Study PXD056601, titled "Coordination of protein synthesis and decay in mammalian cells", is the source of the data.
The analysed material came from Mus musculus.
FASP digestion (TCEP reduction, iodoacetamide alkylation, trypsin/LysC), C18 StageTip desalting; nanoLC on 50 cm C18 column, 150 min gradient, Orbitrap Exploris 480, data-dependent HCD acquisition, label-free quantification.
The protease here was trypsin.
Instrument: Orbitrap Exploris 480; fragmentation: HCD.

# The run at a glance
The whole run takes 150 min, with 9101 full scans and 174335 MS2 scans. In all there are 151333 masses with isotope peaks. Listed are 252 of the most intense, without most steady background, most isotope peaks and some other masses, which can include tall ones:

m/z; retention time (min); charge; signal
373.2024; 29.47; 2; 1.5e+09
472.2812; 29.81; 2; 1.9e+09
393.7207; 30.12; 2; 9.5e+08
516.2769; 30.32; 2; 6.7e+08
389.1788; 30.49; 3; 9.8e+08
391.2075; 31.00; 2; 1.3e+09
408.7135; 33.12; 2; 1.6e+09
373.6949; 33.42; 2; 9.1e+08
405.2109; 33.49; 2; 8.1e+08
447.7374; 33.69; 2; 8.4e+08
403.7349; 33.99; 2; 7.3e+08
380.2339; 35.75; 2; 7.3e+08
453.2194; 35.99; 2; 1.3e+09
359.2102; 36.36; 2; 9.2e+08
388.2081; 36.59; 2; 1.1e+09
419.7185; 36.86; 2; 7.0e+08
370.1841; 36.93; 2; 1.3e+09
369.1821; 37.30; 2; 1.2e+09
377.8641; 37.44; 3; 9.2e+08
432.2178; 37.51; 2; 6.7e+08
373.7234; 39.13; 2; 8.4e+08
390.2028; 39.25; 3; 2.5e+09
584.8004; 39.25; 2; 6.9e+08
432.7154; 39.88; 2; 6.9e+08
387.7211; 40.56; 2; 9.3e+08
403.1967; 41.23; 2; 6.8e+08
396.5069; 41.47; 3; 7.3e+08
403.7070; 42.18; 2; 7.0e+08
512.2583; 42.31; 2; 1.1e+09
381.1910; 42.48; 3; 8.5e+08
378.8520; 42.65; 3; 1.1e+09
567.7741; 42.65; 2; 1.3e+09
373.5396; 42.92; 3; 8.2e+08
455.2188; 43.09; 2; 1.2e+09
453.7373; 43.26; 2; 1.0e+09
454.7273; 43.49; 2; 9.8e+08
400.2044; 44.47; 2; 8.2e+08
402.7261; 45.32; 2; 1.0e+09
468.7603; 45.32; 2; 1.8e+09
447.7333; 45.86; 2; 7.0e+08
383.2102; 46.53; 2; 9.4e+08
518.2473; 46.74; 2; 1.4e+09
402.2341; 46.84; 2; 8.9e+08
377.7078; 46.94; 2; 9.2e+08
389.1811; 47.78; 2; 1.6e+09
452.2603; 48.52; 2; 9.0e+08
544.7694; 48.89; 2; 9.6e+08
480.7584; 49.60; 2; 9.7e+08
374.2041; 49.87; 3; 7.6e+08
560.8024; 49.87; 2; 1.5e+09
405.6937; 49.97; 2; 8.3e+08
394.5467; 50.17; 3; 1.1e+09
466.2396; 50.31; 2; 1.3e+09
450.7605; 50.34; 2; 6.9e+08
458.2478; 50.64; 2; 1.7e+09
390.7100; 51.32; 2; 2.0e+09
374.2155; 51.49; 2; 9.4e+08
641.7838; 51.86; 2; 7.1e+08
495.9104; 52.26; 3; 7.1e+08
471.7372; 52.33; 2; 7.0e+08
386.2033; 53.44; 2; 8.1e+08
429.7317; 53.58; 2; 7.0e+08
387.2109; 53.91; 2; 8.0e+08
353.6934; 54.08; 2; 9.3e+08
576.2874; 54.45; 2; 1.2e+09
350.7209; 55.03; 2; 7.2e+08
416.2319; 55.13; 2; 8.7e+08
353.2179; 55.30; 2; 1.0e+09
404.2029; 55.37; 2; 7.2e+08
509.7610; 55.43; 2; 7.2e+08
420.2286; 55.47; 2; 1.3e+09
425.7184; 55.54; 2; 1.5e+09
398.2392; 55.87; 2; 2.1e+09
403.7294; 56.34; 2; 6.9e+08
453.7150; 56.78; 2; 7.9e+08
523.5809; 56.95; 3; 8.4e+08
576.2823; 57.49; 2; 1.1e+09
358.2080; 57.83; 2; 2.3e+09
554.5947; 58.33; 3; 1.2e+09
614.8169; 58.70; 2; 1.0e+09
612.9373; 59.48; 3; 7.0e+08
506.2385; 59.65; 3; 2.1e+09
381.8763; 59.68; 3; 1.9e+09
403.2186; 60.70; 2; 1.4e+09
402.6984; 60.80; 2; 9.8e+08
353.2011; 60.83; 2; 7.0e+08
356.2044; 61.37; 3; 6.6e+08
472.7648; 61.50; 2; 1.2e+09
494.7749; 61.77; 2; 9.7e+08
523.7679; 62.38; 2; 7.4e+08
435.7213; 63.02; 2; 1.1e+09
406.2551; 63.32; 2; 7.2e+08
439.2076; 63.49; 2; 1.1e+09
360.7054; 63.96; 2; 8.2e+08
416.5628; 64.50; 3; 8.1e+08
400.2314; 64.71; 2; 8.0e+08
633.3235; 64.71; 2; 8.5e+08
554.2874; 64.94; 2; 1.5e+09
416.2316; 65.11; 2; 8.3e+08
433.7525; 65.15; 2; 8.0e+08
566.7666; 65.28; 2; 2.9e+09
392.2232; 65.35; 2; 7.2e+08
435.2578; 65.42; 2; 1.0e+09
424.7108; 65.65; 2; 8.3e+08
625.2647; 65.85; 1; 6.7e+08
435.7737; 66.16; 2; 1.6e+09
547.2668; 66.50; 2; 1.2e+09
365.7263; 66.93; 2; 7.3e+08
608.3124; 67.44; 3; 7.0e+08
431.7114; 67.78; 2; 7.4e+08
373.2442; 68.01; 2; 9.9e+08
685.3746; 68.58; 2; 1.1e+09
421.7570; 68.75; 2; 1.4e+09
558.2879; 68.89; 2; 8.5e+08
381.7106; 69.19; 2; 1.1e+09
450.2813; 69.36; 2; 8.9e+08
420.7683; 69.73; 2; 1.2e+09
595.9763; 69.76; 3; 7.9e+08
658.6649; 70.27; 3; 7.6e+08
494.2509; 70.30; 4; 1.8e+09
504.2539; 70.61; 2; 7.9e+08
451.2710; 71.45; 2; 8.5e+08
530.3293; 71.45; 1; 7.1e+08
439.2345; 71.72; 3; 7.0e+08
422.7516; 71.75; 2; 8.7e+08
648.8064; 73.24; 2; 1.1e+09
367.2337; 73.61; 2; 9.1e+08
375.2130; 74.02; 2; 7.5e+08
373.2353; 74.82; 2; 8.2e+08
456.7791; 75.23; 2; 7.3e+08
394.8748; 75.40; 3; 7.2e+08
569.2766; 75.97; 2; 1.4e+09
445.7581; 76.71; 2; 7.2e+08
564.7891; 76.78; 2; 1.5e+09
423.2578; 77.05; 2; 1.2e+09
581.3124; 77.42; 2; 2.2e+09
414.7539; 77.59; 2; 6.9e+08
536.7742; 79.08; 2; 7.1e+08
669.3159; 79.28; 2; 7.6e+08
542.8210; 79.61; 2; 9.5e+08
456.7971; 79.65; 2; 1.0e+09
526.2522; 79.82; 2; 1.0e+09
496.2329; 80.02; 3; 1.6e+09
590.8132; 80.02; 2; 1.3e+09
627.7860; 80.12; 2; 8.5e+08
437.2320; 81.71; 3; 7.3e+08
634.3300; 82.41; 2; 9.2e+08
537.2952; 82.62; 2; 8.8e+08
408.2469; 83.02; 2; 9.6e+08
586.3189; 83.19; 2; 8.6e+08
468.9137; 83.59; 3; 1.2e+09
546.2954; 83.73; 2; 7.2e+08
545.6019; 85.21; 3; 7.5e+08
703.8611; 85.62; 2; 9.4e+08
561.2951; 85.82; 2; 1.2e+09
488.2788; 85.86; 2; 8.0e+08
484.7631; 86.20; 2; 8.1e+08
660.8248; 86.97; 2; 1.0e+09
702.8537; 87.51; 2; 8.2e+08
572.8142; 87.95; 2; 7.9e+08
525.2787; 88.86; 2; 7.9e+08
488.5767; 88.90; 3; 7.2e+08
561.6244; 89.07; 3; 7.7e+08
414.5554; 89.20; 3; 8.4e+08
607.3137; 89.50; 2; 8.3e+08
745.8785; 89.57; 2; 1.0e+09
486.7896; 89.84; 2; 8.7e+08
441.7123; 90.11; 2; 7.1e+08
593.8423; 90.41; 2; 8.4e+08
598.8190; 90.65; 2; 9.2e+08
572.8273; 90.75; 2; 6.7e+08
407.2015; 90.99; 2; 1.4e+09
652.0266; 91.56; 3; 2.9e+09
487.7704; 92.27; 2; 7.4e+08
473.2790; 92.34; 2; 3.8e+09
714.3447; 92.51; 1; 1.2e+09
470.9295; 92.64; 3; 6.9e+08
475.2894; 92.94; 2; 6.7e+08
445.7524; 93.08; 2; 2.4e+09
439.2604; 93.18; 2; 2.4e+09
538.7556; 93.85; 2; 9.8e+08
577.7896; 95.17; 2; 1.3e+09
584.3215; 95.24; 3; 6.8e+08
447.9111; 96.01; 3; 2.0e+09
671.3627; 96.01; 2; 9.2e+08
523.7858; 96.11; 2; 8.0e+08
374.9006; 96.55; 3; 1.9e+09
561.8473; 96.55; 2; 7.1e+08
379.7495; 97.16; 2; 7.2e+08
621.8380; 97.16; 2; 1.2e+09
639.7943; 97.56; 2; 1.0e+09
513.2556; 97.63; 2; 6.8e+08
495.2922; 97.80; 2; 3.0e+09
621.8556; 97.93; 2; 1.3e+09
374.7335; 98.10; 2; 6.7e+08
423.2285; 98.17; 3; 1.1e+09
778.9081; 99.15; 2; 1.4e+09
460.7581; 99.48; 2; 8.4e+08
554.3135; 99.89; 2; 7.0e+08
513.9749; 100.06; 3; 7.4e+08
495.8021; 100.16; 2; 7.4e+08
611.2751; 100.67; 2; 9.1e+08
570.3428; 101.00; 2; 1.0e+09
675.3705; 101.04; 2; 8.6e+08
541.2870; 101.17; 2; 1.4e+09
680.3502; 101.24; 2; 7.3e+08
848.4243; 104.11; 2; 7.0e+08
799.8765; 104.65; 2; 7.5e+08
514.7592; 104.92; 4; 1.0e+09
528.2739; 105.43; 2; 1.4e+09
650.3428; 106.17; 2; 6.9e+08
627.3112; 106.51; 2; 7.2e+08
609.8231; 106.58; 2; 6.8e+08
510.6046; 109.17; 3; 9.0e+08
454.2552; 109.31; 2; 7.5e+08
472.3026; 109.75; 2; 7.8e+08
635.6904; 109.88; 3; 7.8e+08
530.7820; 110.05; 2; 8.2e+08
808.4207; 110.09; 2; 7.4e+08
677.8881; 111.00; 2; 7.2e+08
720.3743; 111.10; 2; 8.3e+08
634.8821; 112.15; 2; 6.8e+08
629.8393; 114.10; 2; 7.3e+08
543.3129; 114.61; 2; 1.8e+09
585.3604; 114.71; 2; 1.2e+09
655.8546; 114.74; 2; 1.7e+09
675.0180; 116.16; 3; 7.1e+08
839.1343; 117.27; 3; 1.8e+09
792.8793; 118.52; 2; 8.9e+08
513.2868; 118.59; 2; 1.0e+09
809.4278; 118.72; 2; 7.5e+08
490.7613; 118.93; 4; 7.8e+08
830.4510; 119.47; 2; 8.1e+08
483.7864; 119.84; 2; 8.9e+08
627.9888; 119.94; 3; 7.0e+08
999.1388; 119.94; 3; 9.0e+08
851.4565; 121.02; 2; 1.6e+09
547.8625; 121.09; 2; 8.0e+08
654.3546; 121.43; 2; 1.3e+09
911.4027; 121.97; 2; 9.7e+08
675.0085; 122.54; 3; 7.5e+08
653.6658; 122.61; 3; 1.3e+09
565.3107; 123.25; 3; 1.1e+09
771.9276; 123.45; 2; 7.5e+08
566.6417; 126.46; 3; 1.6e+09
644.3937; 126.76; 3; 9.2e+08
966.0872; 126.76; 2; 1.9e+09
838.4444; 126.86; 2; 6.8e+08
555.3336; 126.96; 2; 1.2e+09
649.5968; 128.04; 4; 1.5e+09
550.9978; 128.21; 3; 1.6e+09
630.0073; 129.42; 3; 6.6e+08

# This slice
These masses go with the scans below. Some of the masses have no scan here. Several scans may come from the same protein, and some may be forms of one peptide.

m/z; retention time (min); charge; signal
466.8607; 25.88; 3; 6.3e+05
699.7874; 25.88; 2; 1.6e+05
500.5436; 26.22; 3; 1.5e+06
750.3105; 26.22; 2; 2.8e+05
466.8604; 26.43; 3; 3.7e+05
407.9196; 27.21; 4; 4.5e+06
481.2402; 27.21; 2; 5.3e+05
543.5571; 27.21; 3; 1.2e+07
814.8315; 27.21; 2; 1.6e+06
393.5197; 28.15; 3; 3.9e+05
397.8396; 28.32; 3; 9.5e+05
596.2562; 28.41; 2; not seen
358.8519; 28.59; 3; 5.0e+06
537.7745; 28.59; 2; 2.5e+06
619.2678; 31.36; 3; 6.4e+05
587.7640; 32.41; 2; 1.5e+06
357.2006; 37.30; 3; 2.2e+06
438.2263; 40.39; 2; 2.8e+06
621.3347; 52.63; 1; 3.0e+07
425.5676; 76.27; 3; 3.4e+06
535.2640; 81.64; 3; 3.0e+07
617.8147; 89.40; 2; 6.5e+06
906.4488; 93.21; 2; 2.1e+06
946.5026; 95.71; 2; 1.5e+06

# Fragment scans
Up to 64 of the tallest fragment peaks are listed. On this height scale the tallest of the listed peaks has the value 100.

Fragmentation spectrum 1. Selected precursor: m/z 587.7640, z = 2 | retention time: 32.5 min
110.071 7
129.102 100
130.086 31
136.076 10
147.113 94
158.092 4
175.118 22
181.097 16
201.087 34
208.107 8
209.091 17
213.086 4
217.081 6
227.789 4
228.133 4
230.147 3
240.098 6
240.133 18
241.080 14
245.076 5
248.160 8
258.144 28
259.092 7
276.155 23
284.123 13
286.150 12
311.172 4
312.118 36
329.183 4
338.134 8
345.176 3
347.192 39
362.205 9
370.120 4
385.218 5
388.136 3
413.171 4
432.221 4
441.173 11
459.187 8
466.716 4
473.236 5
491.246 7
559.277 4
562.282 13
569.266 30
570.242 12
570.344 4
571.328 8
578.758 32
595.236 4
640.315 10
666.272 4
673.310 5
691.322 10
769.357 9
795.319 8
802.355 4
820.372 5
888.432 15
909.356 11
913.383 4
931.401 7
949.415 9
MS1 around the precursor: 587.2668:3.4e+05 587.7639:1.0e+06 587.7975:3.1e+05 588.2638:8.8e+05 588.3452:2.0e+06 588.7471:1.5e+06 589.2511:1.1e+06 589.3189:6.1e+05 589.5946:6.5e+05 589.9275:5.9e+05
Peak assignments:
147.113  y1
248.160  y2
362.205  y3
491.246  y4
562.282  y5
691.322  y6
820.372  y7
949.415  y8
129.102  y1-H2O
130.086  y1-NH3
230.147  y2-H2O
345.176  y3-NH3
473.236  y4-H2O
673.310  y6-H2O
802.355  y7-H2O
931.401  y8-H2O
208.107  b2-H2O
209.091  b2-NH3
338.134  b3-NH3
595.236  b5-H2O
666.272  b6-H2O
795.319  b7-H2O
909.356  b8-H2O
578.758  precursor-H2O^2
388.136  int EEE
Rank 1: QPEEEAENTK
Confidence: near certain
Not ruled out: none close

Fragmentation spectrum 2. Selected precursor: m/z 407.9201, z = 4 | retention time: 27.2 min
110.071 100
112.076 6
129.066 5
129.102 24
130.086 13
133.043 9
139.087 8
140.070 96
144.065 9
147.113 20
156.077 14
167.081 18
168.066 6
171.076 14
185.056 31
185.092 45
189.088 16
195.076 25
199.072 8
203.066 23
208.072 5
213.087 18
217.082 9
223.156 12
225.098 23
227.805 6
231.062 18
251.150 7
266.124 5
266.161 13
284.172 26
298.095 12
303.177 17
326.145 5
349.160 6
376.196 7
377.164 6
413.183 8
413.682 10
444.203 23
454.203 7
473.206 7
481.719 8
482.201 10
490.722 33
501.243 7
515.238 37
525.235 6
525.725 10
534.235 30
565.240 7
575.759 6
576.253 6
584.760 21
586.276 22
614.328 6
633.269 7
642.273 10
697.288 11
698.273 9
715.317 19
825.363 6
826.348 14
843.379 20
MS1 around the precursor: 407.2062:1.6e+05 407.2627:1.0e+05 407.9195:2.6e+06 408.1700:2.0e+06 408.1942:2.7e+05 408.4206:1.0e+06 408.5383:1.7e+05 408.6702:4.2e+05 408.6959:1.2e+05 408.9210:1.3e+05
Peak assignments:
147.113  y1
284.172  y2
444.203  y3
515.238  y4
586.276  y5
715.317  y6
843.379  y7
490.722  y8^2
534.235  y9^2
584.760  y10^2
642.273  y11^2
129.102  y1-H2O
130.086  y1-NH3
266.161  y2-H2O
349.160  y6-H2O^2
825.363  y7-H2O
826.348  y7-NH3
413.183  y7-H2O^2
413.682  y7-NH3^2
481.719  y8-H2O^2
482.201  y8-NH3^2
525.235  y9-H2O^2
525.725  y9-NH3^2
575.759  y10-H2O^2
576.253  y10-NH3^2
633.269  y11-H2O^2
213.087  b2-H2O
171.076  int TS-H2O
189.088  int TS
199.072  int TD-H2O
203.066  int DD-CO
217.082  int TD
225.098  int SH
231.062  int DD
266.124  int HQ
298.095  int C(+57.02)H
326.145  int TSH
454.203  int TSHQ
110.071  immonium H
133.043  immonium C(cam)
Rank 1: ETDDTSHQEAAC(+57.02)HK
Confidence: near certain
Not ruled out: none close

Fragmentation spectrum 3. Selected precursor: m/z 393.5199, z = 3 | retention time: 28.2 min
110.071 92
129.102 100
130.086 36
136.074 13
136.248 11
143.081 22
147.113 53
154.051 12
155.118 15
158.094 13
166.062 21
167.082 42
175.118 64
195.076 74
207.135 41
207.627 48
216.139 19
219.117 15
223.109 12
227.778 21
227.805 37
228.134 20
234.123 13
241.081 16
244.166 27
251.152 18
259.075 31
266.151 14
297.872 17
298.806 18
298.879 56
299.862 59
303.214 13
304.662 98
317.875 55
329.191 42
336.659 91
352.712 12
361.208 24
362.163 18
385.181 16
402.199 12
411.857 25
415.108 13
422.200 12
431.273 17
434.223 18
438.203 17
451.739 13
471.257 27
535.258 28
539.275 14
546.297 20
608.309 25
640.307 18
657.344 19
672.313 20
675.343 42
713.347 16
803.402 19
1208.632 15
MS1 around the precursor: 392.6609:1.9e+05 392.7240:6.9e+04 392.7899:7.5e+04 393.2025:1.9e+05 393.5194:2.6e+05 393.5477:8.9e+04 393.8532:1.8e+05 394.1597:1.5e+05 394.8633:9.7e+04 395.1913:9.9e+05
Peak assignments:
175.118  y1
303.214  y2
431.273  y3
216.139  y3^2
546.297  y4
675.343  y5
803.402  y6
451.739  y7^2
158.094  y1-NH3
207.627  y3-NH3^2
259.075  b2-H2O
Rank 1: EM(+15.99)VQEDQKR
Confidence: near certain
Not ruled out: none close

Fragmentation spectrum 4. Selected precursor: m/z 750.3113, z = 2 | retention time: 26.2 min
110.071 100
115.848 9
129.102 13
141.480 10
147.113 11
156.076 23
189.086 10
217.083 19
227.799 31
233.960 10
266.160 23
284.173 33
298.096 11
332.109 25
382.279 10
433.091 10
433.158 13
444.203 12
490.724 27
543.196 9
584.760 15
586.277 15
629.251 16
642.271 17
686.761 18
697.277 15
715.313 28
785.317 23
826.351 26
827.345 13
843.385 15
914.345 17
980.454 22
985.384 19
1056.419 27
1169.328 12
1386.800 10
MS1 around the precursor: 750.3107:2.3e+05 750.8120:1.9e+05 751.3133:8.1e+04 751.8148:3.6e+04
Compared with scan 2, the neutral mass is about 129.04 Da lighter. Shared peaks include scan 2's y2, y3, y5, y6, y7, y8^2, y10^2 and y11^2.
Peak assignments:
147.113  y1
284.173  y2
444.203  y3
586.277  y5
715.313  y6
843.385  y7
980.454  y8
490.724  y8^2
584.760  y10^2
642.271  y11^2
217.083  b2
332.109  b3
433.158  b4
785.317  b7
914.345  b8
985.384  b9
1056.419  b10
129.102  y1-H2O
266.160  y2-H2O
826.351  y7-NH3
189.086  a2
298.096  int C(+57.02)H
110.071  immonium H
Rank 1: TDDTSHQEAAC(+57.02)HK
Confidence: near certain
Not ruled out: none close

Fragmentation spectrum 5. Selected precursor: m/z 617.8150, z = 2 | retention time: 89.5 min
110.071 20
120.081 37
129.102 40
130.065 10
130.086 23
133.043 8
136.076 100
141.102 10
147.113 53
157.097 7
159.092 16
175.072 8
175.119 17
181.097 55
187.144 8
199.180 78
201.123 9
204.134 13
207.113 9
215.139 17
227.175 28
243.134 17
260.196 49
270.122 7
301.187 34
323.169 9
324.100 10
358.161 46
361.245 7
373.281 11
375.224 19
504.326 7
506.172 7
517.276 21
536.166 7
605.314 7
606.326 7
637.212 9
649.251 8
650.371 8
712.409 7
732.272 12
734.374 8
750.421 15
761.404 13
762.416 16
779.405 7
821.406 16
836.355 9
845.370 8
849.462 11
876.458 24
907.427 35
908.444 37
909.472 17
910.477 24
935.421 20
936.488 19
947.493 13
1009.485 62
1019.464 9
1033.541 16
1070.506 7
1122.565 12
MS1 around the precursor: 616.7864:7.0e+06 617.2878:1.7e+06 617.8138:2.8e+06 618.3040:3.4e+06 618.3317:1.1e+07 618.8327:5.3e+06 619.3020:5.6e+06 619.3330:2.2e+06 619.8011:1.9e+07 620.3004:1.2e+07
Peak assignments:
175.119  y1
650.371  y6
779.405  y7
876.458  y8
947.493  y9
761.404  y7-H2O
270.122  b2-H2O
136.076  immonium Y
159.092  immonium W
Rank 1: WTAPEAALYGR
Confidence: likely
Not ruled out: WTAPEAIQYR (long shot)

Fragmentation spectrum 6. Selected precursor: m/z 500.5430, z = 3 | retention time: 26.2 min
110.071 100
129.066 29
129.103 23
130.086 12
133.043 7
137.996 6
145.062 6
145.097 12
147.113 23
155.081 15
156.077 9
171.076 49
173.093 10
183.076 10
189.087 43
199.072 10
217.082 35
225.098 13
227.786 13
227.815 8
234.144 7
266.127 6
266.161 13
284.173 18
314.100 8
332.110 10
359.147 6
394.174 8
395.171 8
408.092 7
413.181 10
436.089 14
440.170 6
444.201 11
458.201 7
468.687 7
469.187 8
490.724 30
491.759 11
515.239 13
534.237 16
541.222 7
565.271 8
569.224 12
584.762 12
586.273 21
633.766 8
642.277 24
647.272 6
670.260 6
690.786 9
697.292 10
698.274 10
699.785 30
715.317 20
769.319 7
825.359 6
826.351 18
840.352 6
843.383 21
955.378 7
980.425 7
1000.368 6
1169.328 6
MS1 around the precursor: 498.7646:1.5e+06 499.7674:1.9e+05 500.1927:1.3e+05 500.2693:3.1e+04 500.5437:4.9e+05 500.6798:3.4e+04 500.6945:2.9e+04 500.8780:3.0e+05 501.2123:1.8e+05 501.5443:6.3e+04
The same neutral mass as scan 4, at another charge and at about the same time. Shared peaks include that scan's y2, y3, y5, y6, y7, y8^2, y10^2 and y11^2.
Peak assignments:
147.113  y1
284.173  y2
444.201  y3
515.239  y4
586.273  y5
715.317  y6
843.383  y7
980.425  y8
490.724  y8^2
534.237  y9^2
584.762  y10^2
642.277  y11^2
699.785  y12^2
217.082  b2
332.110  b3
129.103  y1-H2O
130.086  y1-NH3
266.161  y2-H2O
825.359  y7-H2O
826.351  y7-NH3
413.181  y7-H2O^2
633.766  y11-NH3^2
690.786  y12-H2O^2
199.072  b2-H2O
314.100  b3-H2O
189.087  a2
225.098  int SH
440.170  int AAC(+57.02)H
110.071  immonium H
133.043  immonium C(cam)
Rank 1: TDDTSHQEAAC(+57.02)HK
Confidence: near certain
Not ruled out: none close

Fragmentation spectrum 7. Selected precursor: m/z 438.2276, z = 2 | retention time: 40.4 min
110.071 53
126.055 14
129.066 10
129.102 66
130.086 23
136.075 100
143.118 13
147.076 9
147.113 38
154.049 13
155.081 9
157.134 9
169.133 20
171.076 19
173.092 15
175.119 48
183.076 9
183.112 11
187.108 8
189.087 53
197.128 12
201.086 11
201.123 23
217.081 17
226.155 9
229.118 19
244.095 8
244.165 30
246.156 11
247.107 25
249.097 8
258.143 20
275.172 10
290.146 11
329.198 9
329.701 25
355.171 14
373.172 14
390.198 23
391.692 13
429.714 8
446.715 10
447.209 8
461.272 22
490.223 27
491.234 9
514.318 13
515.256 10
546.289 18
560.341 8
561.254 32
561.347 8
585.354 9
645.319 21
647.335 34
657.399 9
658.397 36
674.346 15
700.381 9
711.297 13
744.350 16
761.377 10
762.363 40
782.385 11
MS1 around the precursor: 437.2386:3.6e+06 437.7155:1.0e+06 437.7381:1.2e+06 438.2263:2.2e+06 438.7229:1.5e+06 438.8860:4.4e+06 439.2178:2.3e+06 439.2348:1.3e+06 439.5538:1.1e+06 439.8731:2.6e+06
Peak assignments:
147.113  y1
390.198  y3
546.289  y5
647.335  y6
762.363  y7
229.118  b2
129.102  y1-H2O
130.086  y1-NH3
258.143  y2-H2O
373.172  y3-NH3
744.350  y7-H2O
201.123  a2
429.714  precursor-NH3^2
Rank 1: IDTGVNEK
Confidence: near certain
Not ruled out: none close

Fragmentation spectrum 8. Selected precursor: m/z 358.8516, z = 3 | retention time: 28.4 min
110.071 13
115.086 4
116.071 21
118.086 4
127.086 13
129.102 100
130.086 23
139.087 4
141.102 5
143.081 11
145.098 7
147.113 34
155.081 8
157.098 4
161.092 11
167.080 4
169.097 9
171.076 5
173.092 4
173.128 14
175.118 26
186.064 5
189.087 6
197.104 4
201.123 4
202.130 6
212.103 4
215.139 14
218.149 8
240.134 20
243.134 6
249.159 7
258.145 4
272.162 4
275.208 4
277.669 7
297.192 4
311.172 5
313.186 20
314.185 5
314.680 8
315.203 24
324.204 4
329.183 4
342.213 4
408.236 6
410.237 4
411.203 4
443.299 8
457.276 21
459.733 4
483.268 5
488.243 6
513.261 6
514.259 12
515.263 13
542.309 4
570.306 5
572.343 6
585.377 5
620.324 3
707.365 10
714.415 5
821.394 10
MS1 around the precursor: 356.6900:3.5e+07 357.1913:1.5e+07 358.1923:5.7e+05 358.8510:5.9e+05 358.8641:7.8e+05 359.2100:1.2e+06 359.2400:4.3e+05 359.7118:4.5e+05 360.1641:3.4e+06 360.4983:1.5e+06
Peak assignments:
147.113  y1
275.208  y2
620.324  y5
707.365  y6
821.394  y7
411.203  y7^2
459.733  y8^2
488.243  y9^2
157.098  b2
130.086  y1-NH3
258.145  y4-H2O^2
139.087  b2-H2O
129.102  a2
Rank 1: VGPNSSEEKK
Confidence: near certain
Not ruled out: none close

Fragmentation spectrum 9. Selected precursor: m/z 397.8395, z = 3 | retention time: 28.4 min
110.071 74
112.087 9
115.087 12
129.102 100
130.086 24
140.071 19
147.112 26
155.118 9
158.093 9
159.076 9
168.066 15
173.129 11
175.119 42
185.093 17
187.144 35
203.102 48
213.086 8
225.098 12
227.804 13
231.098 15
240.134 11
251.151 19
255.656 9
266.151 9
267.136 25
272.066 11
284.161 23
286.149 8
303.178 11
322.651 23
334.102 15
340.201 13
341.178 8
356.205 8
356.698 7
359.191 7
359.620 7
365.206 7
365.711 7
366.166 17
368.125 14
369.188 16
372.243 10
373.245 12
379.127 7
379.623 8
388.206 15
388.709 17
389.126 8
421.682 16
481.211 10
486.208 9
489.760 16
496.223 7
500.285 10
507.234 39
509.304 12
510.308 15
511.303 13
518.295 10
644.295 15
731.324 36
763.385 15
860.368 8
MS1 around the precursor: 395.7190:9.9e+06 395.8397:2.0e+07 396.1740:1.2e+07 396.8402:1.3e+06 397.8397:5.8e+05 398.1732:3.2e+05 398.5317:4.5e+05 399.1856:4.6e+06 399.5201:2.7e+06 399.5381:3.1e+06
Peak assignments:
175.119  y1
507.234  y4
644.295  y5
322.651  y5^2
731.324  y6
366.166  y6^2
860.368  y7
481.211  y8^2
231.098  b2
158.093  y1-NH3
421.682  y7-H2O^2
213.086  b2-H2O
203.102  a2
110.071  immonium H
112.087  immonium R-NH3
Rank 1: TETESHSNMR
Confidence: near certain
Not ruled out: none close

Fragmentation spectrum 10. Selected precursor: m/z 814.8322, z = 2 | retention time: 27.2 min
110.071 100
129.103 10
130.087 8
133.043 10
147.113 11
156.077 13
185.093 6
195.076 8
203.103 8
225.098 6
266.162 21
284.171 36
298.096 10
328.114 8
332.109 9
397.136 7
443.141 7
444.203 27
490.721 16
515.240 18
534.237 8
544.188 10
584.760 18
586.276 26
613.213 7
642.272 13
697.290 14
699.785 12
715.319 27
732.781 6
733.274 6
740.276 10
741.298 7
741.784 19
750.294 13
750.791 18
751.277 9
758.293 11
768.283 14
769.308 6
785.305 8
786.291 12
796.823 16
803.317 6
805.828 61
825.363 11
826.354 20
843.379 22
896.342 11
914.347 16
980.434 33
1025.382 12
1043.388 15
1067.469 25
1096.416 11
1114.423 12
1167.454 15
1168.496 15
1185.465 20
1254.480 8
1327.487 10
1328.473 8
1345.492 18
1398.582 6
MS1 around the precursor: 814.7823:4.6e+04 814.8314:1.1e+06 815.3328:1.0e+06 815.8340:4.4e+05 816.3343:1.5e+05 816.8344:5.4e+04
The same neutral mass as scan 2, at another charge and at about the same time. The peaks in common include scan 2's y4, y5, y6, y7, y8^2, y9^2, y10^2 and y11^2.
Peak assignments:
147.113  y1
284.171  y2
444.203  y3
515.240  y4
586.276  y5
715.319  y6
843.379  y7
980.434  y8
490.721  y8^2
1067.469  y9
534.237  y9^2
584.760  y10^2
642.272  y11^2
1398.582  y12
699.785  y12^2
786.291  b7
914.347  b8
1043.388  b9
1114.423  b10
1185.465  b11
1345.492  b12
741.784  b13^2
129.103  y1-H2O
130.087  y1-NH3
266.162  y2-H2O
825.363  y7-H2O
826.354  y7-NH3
741.298  y13-H2O^2
328.114  b3-H2O
443.141  b4-H2O
544.188  b5-H2O
768.283  b7-H2O
896.342  b8-H2O
1025.382  b9-H2O
1096.416  b10-H2O
1167.454  b11-H2O
1327.487  b12-H2O
1328.473  b12-NH3
732.781  b13-H2O^2
733.274  b13-NH3^2
203.103  a2
758.293  a7
805.828  precursor-H2O^2
225.098  int SH
298.096  int C(+57.02)H
332.109  int TDD
110.071  immonium H
133.043  immonium C(cam)
Rank 1: ETDDTSHQEAAC(+57.02)HK
Confidence: near certain
Not ruled out: none close

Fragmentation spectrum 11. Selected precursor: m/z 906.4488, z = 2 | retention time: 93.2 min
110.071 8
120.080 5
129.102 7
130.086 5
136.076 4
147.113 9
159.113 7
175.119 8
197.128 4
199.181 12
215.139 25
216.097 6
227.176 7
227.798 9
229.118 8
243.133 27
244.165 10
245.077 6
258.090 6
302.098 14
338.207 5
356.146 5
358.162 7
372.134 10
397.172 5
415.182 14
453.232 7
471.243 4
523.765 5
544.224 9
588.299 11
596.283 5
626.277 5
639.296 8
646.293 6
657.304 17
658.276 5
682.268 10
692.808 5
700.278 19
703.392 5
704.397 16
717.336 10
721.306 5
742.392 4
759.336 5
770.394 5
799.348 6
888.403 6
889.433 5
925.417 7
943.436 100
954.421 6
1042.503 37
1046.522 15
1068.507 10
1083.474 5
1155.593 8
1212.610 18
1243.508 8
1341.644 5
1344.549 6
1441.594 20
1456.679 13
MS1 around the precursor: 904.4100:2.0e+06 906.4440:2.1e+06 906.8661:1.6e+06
Peak assignments:
147.113  y1
244.165  y2
588.299  y6
717.336  y7
943.436  y9
1042.503  y10
1155.593  y11
1212.610  y12
1341.644  y13
1456.679  y14
243.133  b2
471.243  b4
657.304  b6
770.394  b7
129.102  y1-H2O
130.086  y1-NH3
415.182  y8-NH3^2
925.417  y9-H2O
338.207  b3-H2O
453.232  b4-H2O
639.296  b6-H2O
215.139  a2
742.392  a7
197.128  int VP
199.181  int LI-CO
216.097  int GGT
227.176  int LI
229.118  int ID
245.077  int DE
302.098  int DEG
356.146  int PEE
358.162  int IDE
Rank 1: ELIDEGIVPEEGGTEPK
Confidence: near certain
Not ruled out: none close
Likely co-fragmented peptide: C(+57.02)PNPTC(+57.02)ENMNFSWR (2+, m/z 906.86): y1 175.119, b2 258.090, b3 372.134, y7 954.421, y10 1344.549, y11 1441.594

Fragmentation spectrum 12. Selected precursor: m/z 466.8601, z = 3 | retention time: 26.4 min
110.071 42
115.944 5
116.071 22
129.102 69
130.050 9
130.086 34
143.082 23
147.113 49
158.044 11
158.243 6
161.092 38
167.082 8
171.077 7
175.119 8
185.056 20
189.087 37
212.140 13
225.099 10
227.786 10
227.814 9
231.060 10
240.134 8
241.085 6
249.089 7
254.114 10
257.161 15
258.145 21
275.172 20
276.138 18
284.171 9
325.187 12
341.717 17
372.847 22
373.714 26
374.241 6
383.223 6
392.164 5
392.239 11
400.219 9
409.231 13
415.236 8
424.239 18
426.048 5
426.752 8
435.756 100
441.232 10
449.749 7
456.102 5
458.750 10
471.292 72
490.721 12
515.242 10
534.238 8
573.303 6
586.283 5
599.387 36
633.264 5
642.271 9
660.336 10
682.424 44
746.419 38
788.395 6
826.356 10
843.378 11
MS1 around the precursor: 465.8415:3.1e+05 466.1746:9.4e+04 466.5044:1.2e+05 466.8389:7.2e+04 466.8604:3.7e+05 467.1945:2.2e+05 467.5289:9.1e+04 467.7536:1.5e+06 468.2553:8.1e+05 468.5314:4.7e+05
Against scan 6, the neutral mass is about 101.05 Da lighter. The peaks in common include scan 6's y1, y2, y4, y5, y7, y8^2, y9^2 and y11^2. Moved by the same mass: scan 6's b3 to 231.060 (b2 here).
Peak assignments:
147.113  y1
284.171  y2
515.242  y4
586.283  y5
843.378  y7
490.721  y8^2
534.238  y9^2
642.271  y11^2
231.060  b2
129.102  y1-H2O
130.086  y1-NH3
826.356  y7-NH3
633.264  y11-H2O^2
110.071  immonium H
Rank 1: DDTSHQEAAC(+57.02)HK
Confidence: near certain
Not ruled out: none close

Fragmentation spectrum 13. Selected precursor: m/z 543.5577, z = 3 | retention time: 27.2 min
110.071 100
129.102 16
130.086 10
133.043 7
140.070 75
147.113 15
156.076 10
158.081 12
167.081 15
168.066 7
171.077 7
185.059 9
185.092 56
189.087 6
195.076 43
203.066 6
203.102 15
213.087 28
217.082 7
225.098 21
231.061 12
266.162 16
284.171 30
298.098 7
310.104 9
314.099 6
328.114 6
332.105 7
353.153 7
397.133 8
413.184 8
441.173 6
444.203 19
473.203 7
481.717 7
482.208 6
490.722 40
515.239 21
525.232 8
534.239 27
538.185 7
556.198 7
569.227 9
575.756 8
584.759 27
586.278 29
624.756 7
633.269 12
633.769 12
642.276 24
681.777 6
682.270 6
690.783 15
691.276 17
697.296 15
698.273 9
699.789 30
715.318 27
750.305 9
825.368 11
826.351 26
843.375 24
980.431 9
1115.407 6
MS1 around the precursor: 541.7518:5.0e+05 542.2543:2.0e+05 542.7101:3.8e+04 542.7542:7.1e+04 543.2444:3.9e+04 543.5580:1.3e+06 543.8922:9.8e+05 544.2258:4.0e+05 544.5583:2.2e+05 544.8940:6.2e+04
The same neutral mass as scan 2, in a different charge state and at about the same time. Shared peaks include scan 2's y4, y5, y6, y7, y8^2, y9^2, y10^2 and y11^2.
Peak assignments:
147.113  y1
284.171  y2
444.203  y3
515.239  y4
586.278  y5
715.318  y6
843.375  y7
980.431  y8
490.722  y8^2
534.239  y9^2
584.759  y10^2
642.276  y11^2
699.789  y12^2
750.305  y13^2
129.102  y1-H2O
130.086  y1-NH3
266.162  y2-H2O
825.368  y7-H2O
826.351  y7-NH3
413.184  y7-H2O^2
481.717  y8-H2O^2
482.208  y8-NH3^2
525.232  y9-H2O^2
575.756  y10-H2O^2
633.269  y11-H2O^2
633.769  y11-NH3^2
690.783  y12-H2O^2
691.276  y12-NH3^2
213.087  b2-H2O
328.114  b3-H2O
203.102  a2
171.077  int TS-H2O
189.087  int TS
203.066  int DD-CO
217.082  int TD
225.098  int SH
231.061  int DD
298.098  int C(+57.02)H
441.173  int DTSH
110.071  immonium H
133.043  immonium C(cam)
Rank 1: ETDDTSHQEAAC(+57.02)HK
Confidence: near certain
Not ruled out: none close

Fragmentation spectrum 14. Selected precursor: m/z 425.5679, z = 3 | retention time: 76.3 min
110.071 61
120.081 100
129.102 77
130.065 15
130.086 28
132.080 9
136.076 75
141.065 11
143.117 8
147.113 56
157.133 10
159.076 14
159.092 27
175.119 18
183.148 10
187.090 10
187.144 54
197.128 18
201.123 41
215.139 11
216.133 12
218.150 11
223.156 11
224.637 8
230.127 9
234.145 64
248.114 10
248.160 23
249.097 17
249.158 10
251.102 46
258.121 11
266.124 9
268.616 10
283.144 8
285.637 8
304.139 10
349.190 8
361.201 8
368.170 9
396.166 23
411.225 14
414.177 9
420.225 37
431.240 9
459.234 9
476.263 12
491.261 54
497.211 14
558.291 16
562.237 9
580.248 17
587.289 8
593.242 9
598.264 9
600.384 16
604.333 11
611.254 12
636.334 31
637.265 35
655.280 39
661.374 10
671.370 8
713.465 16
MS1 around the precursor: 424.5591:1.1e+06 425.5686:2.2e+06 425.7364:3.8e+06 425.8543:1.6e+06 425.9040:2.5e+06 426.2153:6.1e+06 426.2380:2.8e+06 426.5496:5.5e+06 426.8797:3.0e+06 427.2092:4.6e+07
Peak assignments:
147.113  y1
248.160  y2
411.225  y3
558.291  y4
671.370  y5
266.124  b2
476.263  b4
129.102  y1-H2O
130.086  y1-NH3
248.114  b2-H2O
249.097  b2-NH3
459.234  b4-NH3
587.289  b5-NH3
110.071  immonium H
120.081  immonium F
136.076  immonium Y
Rank 1: QHPIQIFYTK
Confidence: near certain
Not ruled out: none close

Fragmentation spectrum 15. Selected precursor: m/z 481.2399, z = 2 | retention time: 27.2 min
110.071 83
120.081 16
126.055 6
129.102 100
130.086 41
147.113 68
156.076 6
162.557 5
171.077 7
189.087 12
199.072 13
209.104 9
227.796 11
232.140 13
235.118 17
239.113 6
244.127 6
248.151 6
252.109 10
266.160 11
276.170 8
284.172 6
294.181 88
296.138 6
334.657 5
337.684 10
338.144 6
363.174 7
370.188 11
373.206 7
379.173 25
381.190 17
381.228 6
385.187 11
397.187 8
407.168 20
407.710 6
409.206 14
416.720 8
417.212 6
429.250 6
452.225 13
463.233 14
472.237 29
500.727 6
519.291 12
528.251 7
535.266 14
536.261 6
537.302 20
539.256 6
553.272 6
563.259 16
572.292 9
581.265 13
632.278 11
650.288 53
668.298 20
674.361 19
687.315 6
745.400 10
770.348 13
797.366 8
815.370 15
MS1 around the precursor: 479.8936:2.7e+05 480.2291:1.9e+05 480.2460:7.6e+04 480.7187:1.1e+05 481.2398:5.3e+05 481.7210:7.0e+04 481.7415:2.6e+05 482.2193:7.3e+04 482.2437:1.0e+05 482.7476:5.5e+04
Peak assignments:
147.113  y1
294.181  y2
409.206  y3
537.302  y4
674.361  y5
337.684  y5^2
745.400  y6
373.206  y6^2
416.720  y7^2
553.272  b5
668.298  b6
334.657  b6^2
815.370  b7
129.102  y1-H2O
130.086  y1-NH3
276.170  y2-H2O
519.291  y4-H2O
407.710  y7-H2O^2
199.072  b2-H2O
407.168  b4-H2O
535.266  b5-H2O
650.288  b6-H2O
797.366  b7-H2O
189.087  a2
472.237  precursor-H2O^2
209.104  int AH
244.127  int KD
266.160  int HK
296.138  int SAH
381.190  int HKD
452.225  int AHKD
110.071  immonium H
120.081  immonium F
Rank 1: ESAHKDFK
Confidence: near certain
Not ruled out: none close

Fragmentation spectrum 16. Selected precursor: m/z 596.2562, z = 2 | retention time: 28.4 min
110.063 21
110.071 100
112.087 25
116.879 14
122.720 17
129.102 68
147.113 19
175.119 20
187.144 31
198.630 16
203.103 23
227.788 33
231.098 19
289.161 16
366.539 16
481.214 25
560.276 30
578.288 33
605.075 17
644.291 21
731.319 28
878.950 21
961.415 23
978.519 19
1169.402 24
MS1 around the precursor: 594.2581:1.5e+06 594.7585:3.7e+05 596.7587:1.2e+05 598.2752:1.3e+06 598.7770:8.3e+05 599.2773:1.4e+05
Same neutral mass as scan 9, at another charge and at about the same time. Shared peaks include that scan's b2, y1, y5, y6 and y8^2.
Peak assignments:
175.119  y1
644.291  y5
731.319  y6
961.415  y8
481.214  y8^2
231.098  b2
203.103  a2
110.071  immonium H
112.087  immonium R-NH3
Rank 1: TETESHSNMR
Confidence: very likely
Not ruled out: none close

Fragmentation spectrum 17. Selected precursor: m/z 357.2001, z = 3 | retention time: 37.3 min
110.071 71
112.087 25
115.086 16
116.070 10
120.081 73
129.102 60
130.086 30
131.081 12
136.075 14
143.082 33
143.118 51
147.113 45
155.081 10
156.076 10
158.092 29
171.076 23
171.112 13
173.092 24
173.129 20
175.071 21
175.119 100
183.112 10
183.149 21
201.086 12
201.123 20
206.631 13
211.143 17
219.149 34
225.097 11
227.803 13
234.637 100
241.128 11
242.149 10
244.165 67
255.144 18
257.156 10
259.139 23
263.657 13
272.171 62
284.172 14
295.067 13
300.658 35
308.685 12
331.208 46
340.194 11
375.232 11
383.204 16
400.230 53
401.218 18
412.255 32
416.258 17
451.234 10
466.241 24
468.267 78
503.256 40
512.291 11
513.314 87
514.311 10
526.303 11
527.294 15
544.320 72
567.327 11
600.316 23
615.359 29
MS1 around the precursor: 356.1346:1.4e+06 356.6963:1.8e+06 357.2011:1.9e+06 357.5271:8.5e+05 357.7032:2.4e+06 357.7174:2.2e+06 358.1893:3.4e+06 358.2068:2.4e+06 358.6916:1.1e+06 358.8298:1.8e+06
Peak assignments:
147.113  y1
244.165  y2
412.255  b4
206.631  b4^2
129.102  y1-H2O
130.086  y1-NH3
Rank 1: KPSVEVADPK
Confidence: toss-up
Not ruled out: none close

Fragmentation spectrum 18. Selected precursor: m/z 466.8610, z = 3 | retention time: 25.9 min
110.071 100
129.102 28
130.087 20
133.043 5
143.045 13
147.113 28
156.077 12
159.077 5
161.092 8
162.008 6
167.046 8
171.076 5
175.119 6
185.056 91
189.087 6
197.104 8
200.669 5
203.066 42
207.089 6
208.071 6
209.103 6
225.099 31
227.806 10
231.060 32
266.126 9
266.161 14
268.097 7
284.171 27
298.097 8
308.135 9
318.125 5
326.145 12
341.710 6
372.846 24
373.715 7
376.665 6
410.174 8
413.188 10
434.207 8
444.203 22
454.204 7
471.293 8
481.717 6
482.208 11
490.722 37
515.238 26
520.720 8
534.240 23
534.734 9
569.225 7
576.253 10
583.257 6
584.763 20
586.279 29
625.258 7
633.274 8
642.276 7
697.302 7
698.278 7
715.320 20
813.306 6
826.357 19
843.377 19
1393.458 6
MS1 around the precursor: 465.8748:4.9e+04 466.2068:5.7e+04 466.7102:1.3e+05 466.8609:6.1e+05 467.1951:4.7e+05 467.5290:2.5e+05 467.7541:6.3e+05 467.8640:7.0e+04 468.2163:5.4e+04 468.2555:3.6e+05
Same precursor as scan 12. Shared peaks include that scan's y1, y2, y4, y5, y7, y8^2, y9^2 and y11^2.
Peak assignments:
147.113  y1
284.171  y2
444.203  y3
515.238  y4
586.279  y5
715.320  y6
843.377  y7
490.722  y8^2
534.240  y9^2
584.763  y10^2
642.276  y11^2
231.060  b2
813.306  b7
129.102  y1-H2O
130.087  y1-NH3
266.161  y2-H2O
697.302  y6-H2O
826.357  y7-NH3
413.188  y7-H2O^2
481.717  y8-H2O^2
482.208  y8-NH3^2
576.253  y10-NH3^2
633.274  y11-H2O^2
203.066  a2
161.092  int TS-CO
171.076  int TS-H2O
189.087  int TS
197.104  int SH-CO
207.089  int SH-H2O
225.099  int SH
266.126  int HQ
298.097  int C(+57.02)H
308.135  int TSH-H2O
326.145  int TSH
454.204  int TSHQ
110.071  immonium H
133.043  immonium C(cam)
Rank 1: DDTSHQEAAC(+57.02)HK
Confidence: near certain
Not ruled out: none close

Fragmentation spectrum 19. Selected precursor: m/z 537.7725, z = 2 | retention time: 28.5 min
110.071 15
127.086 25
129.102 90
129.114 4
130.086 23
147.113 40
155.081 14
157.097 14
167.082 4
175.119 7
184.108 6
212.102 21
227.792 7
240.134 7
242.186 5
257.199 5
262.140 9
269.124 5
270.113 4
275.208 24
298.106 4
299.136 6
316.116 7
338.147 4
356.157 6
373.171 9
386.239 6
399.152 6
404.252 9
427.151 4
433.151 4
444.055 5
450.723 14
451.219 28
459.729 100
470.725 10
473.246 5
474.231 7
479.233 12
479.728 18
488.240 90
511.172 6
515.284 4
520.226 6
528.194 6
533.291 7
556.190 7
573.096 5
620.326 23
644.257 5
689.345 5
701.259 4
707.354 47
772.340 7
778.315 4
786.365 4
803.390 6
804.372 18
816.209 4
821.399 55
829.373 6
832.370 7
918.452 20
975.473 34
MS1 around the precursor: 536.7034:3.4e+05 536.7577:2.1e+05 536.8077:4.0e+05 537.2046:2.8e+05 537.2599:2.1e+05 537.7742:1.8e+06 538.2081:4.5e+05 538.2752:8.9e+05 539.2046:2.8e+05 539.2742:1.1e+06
Same neutral mass as scan 8, at another charge and at about the same time. Shared peaks include that scan's b2, y1, y2, y5, y6, y7, y8^2 and y9^2.
Peak assignments:
147.113  y1
275.208  y2
404.252  y3
533.291  y4
620.326  y5
707.354  y6
821.399  y7
918.452  y8
459.729  y8^2
975.473  y9
488.240  y9^2
157.097  b2
130.086  y1-NH3
257.199  y2-H2O
386.239  y3-H2O
515.284  y4-H2O
689.345  y6-H2O
803.390  y7-H2O
804.372  y7-NH3
450.723  y8-H2O^2
451.219  y8-NH3^2
479.233  y9-H2O^2
479.728  y9-NH3^2
129.102  a2
127.086  int GP-CO
155.081  int GP
184.108  int PN-CO
212.102  int PN
269.124  int GPN
299.136  int PNS
356.157  int GPNS
Rank 1: VGPNSSEEKK
Confidence: near certain
Not ruled out: none close

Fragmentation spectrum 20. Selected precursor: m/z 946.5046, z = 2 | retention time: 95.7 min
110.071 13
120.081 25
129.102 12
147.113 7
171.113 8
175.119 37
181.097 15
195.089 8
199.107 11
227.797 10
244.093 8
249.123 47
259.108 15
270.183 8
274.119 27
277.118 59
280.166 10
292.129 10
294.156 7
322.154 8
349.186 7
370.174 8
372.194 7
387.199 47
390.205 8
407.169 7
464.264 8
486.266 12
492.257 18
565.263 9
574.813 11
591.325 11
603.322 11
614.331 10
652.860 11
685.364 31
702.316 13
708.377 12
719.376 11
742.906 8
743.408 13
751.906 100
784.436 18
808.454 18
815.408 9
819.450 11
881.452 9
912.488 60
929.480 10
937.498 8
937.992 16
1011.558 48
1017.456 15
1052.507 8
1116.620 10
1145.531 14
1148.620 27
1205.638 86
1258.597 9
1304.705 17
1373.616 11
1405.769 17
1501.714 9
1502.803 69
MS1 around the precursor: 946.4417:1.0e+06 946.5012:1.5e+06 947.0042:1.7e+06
Peak assignments:
175.119  y1
387.199  y3
486.266  y4
614.331  y5
685.364  y6
784.436  y7
912.488  y8
1011.558  y9
1148.620  y10
574.813  y10^2
1205.638  y11
603.322  y11^2
1304.705  y12
652.860  y12^2
1405.769  y13
1502.803  y14
751.906  y14^2
808.454  y15^2
277.118  b2
390.205  b3
881.452  b8
370.174  y3-NH3
742.906  y14-H2O^2
259.108  b2-H2O
372.194  b3-H2O
249.123  a2
937.498  precursor-H2O^2
937.992  precursor-NH3^2
171.113  int VA
181.097  int PT-H2O
195.089  int GH
199.107  int PT
294.156  int VGH
464.264  int HVQV
492.257  int PTVGH
591.325  int PTVGHV
110.071  immonium H
120.081  immonium F
743.408  y14-H2O^2 iso1
Rank 1: EFLPTVGHVQVAQVPDR
Confidence: near certain
Not ruled out: none close

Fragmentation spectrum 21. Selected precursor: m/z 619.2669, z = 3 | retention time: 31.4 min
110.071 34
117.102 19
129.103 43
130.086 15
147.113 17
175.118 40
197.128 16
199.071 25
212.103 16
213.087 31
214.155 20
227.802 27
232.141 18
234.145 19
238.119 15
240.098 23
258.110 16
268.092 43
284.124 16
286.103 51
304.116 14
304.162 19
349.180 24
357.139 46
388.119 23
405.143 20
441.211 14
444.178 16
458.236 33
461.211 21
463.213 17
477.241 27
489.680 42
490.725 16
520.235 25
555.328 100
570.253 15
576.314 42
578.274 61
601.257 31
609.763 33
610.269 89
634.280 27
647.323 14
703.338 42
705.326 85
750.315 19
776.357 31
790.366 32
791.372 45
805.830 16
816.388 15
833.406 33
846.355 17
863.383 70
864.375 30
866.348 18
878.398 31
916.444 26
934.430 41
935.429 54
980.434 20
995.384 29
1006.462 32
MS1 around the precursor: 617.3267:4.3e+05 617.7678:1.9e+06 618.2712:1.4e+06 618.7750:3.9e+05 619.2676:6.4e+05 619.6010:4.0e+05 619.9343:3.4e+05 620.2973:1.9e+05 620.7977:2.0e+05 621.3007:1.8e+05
Peak assignments:
147.113  y1
980.434  y8
490.725  y8^2
750.315  y13^2
129.103  y1-H2O
130.086  y1-NH3
805.830  y14-H2O^2
846.355  b15-H2O^2
110.071  immonium H
Rank 1: VQETDDTSHQEAAC(+57.02)HK
Confidence: toss-up
Not ruled out: none close

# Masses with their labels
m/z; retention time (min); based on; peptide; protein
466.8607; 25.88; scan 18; DDTSHQEAAC(+57.02)HK; SERPINA1 of Bos taurus, a contaminant
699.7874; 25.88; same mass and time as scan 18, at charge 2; DDTSHQEAAC(+57.02)HK; SERPINA1 of Bos taurus, a contaminant
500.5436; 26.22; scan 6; TDDTSHQEAAC(+57.02)HK; SERPINA1 of Bos taurus, a contaminant
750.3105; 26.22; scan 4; TDDTSHQEAAC(+57.02)HK; SERPINA1 of Bos taurus, a contaminant
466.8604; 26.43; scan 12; DDTSHQEAAC(+57.02)HK; SERPINA1 of Bos taurus, a contaminant
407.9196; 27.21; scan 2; ETDDTSHQEAAC(+57.02)HK; SERPINA1 of Bos taurus, a contaminant
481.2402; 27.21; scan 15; ESAHKDFK; Fmr1
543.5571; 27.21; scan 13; ETDDTSHQEAAC(+57.02)HK; SERPINA1 of Bos taurus, a contaminant
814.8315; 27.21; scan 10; ETDDTSHQEAAC(+57.02)HK; SERPINA1 of Bos taurus, a contaminant
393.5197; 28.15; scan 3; EM(+15.99)VQEDQKR; Gga1
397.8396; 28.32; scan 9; TETESHSNMR; Pcm1
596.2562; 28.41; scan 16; TETESHSNMR; Pcm1
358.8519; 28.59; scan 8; VGPNSSEEKK; Fmr1
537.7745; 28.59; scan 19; VGPNSSEEKK; Fmr1
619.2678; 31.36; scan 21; VQETDDTSHQEAAC(+57.02)HK (only a guess); SERPINA1 of Bos taurus, a contaminant, if the peptide is right
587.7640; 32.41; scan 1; QPEEEAENTK; Pcm1
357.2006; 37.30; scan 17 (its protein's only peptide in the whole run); KPSVEVADPK (uncertain); Gabrg1, if the peptide is right (rests on one peptide)
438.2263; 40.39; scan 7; IDTGVNEK; Pcm1
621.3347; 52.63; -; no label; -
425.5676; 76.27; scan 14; QHPIQIFYTK; Dhx33
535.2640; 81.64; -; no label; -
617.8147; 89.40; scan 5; WTAPEAALYGR (uncertain); Fyn (or a close relative), if the peptide is right
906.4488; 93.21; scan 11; ELIDEGIVPEEGGTEPK; Zc3hc1
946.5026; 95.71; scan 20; EFLPTVGHVQVAQVPDR; Hyi

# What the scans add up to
- Scans 1, 7, 9 and 16: 3 peptides of Pericentriolar material 1 protein (Pcm1, Q9R0L6). These scans cover residues 720-727, 1196-1205 and 1530-1539 of its 2025 residues.
- Scans 2, 4, 6, 10, 12, 13 and 18: 3 peptides of Alpha-1-antiproteinase (SERPINA1, P34955, Bos taurus), a common contaminant. These scans cover residues 34-47 of its 416 residues. Scan 21 may belong here too.
- Scans 8, 15 and 19: 2 peptides of Fragile X messenger ribonucleoprotein 1 (Fmr1, P35922). These scans cover residues 144-151 and 345-354 of its 614 residues.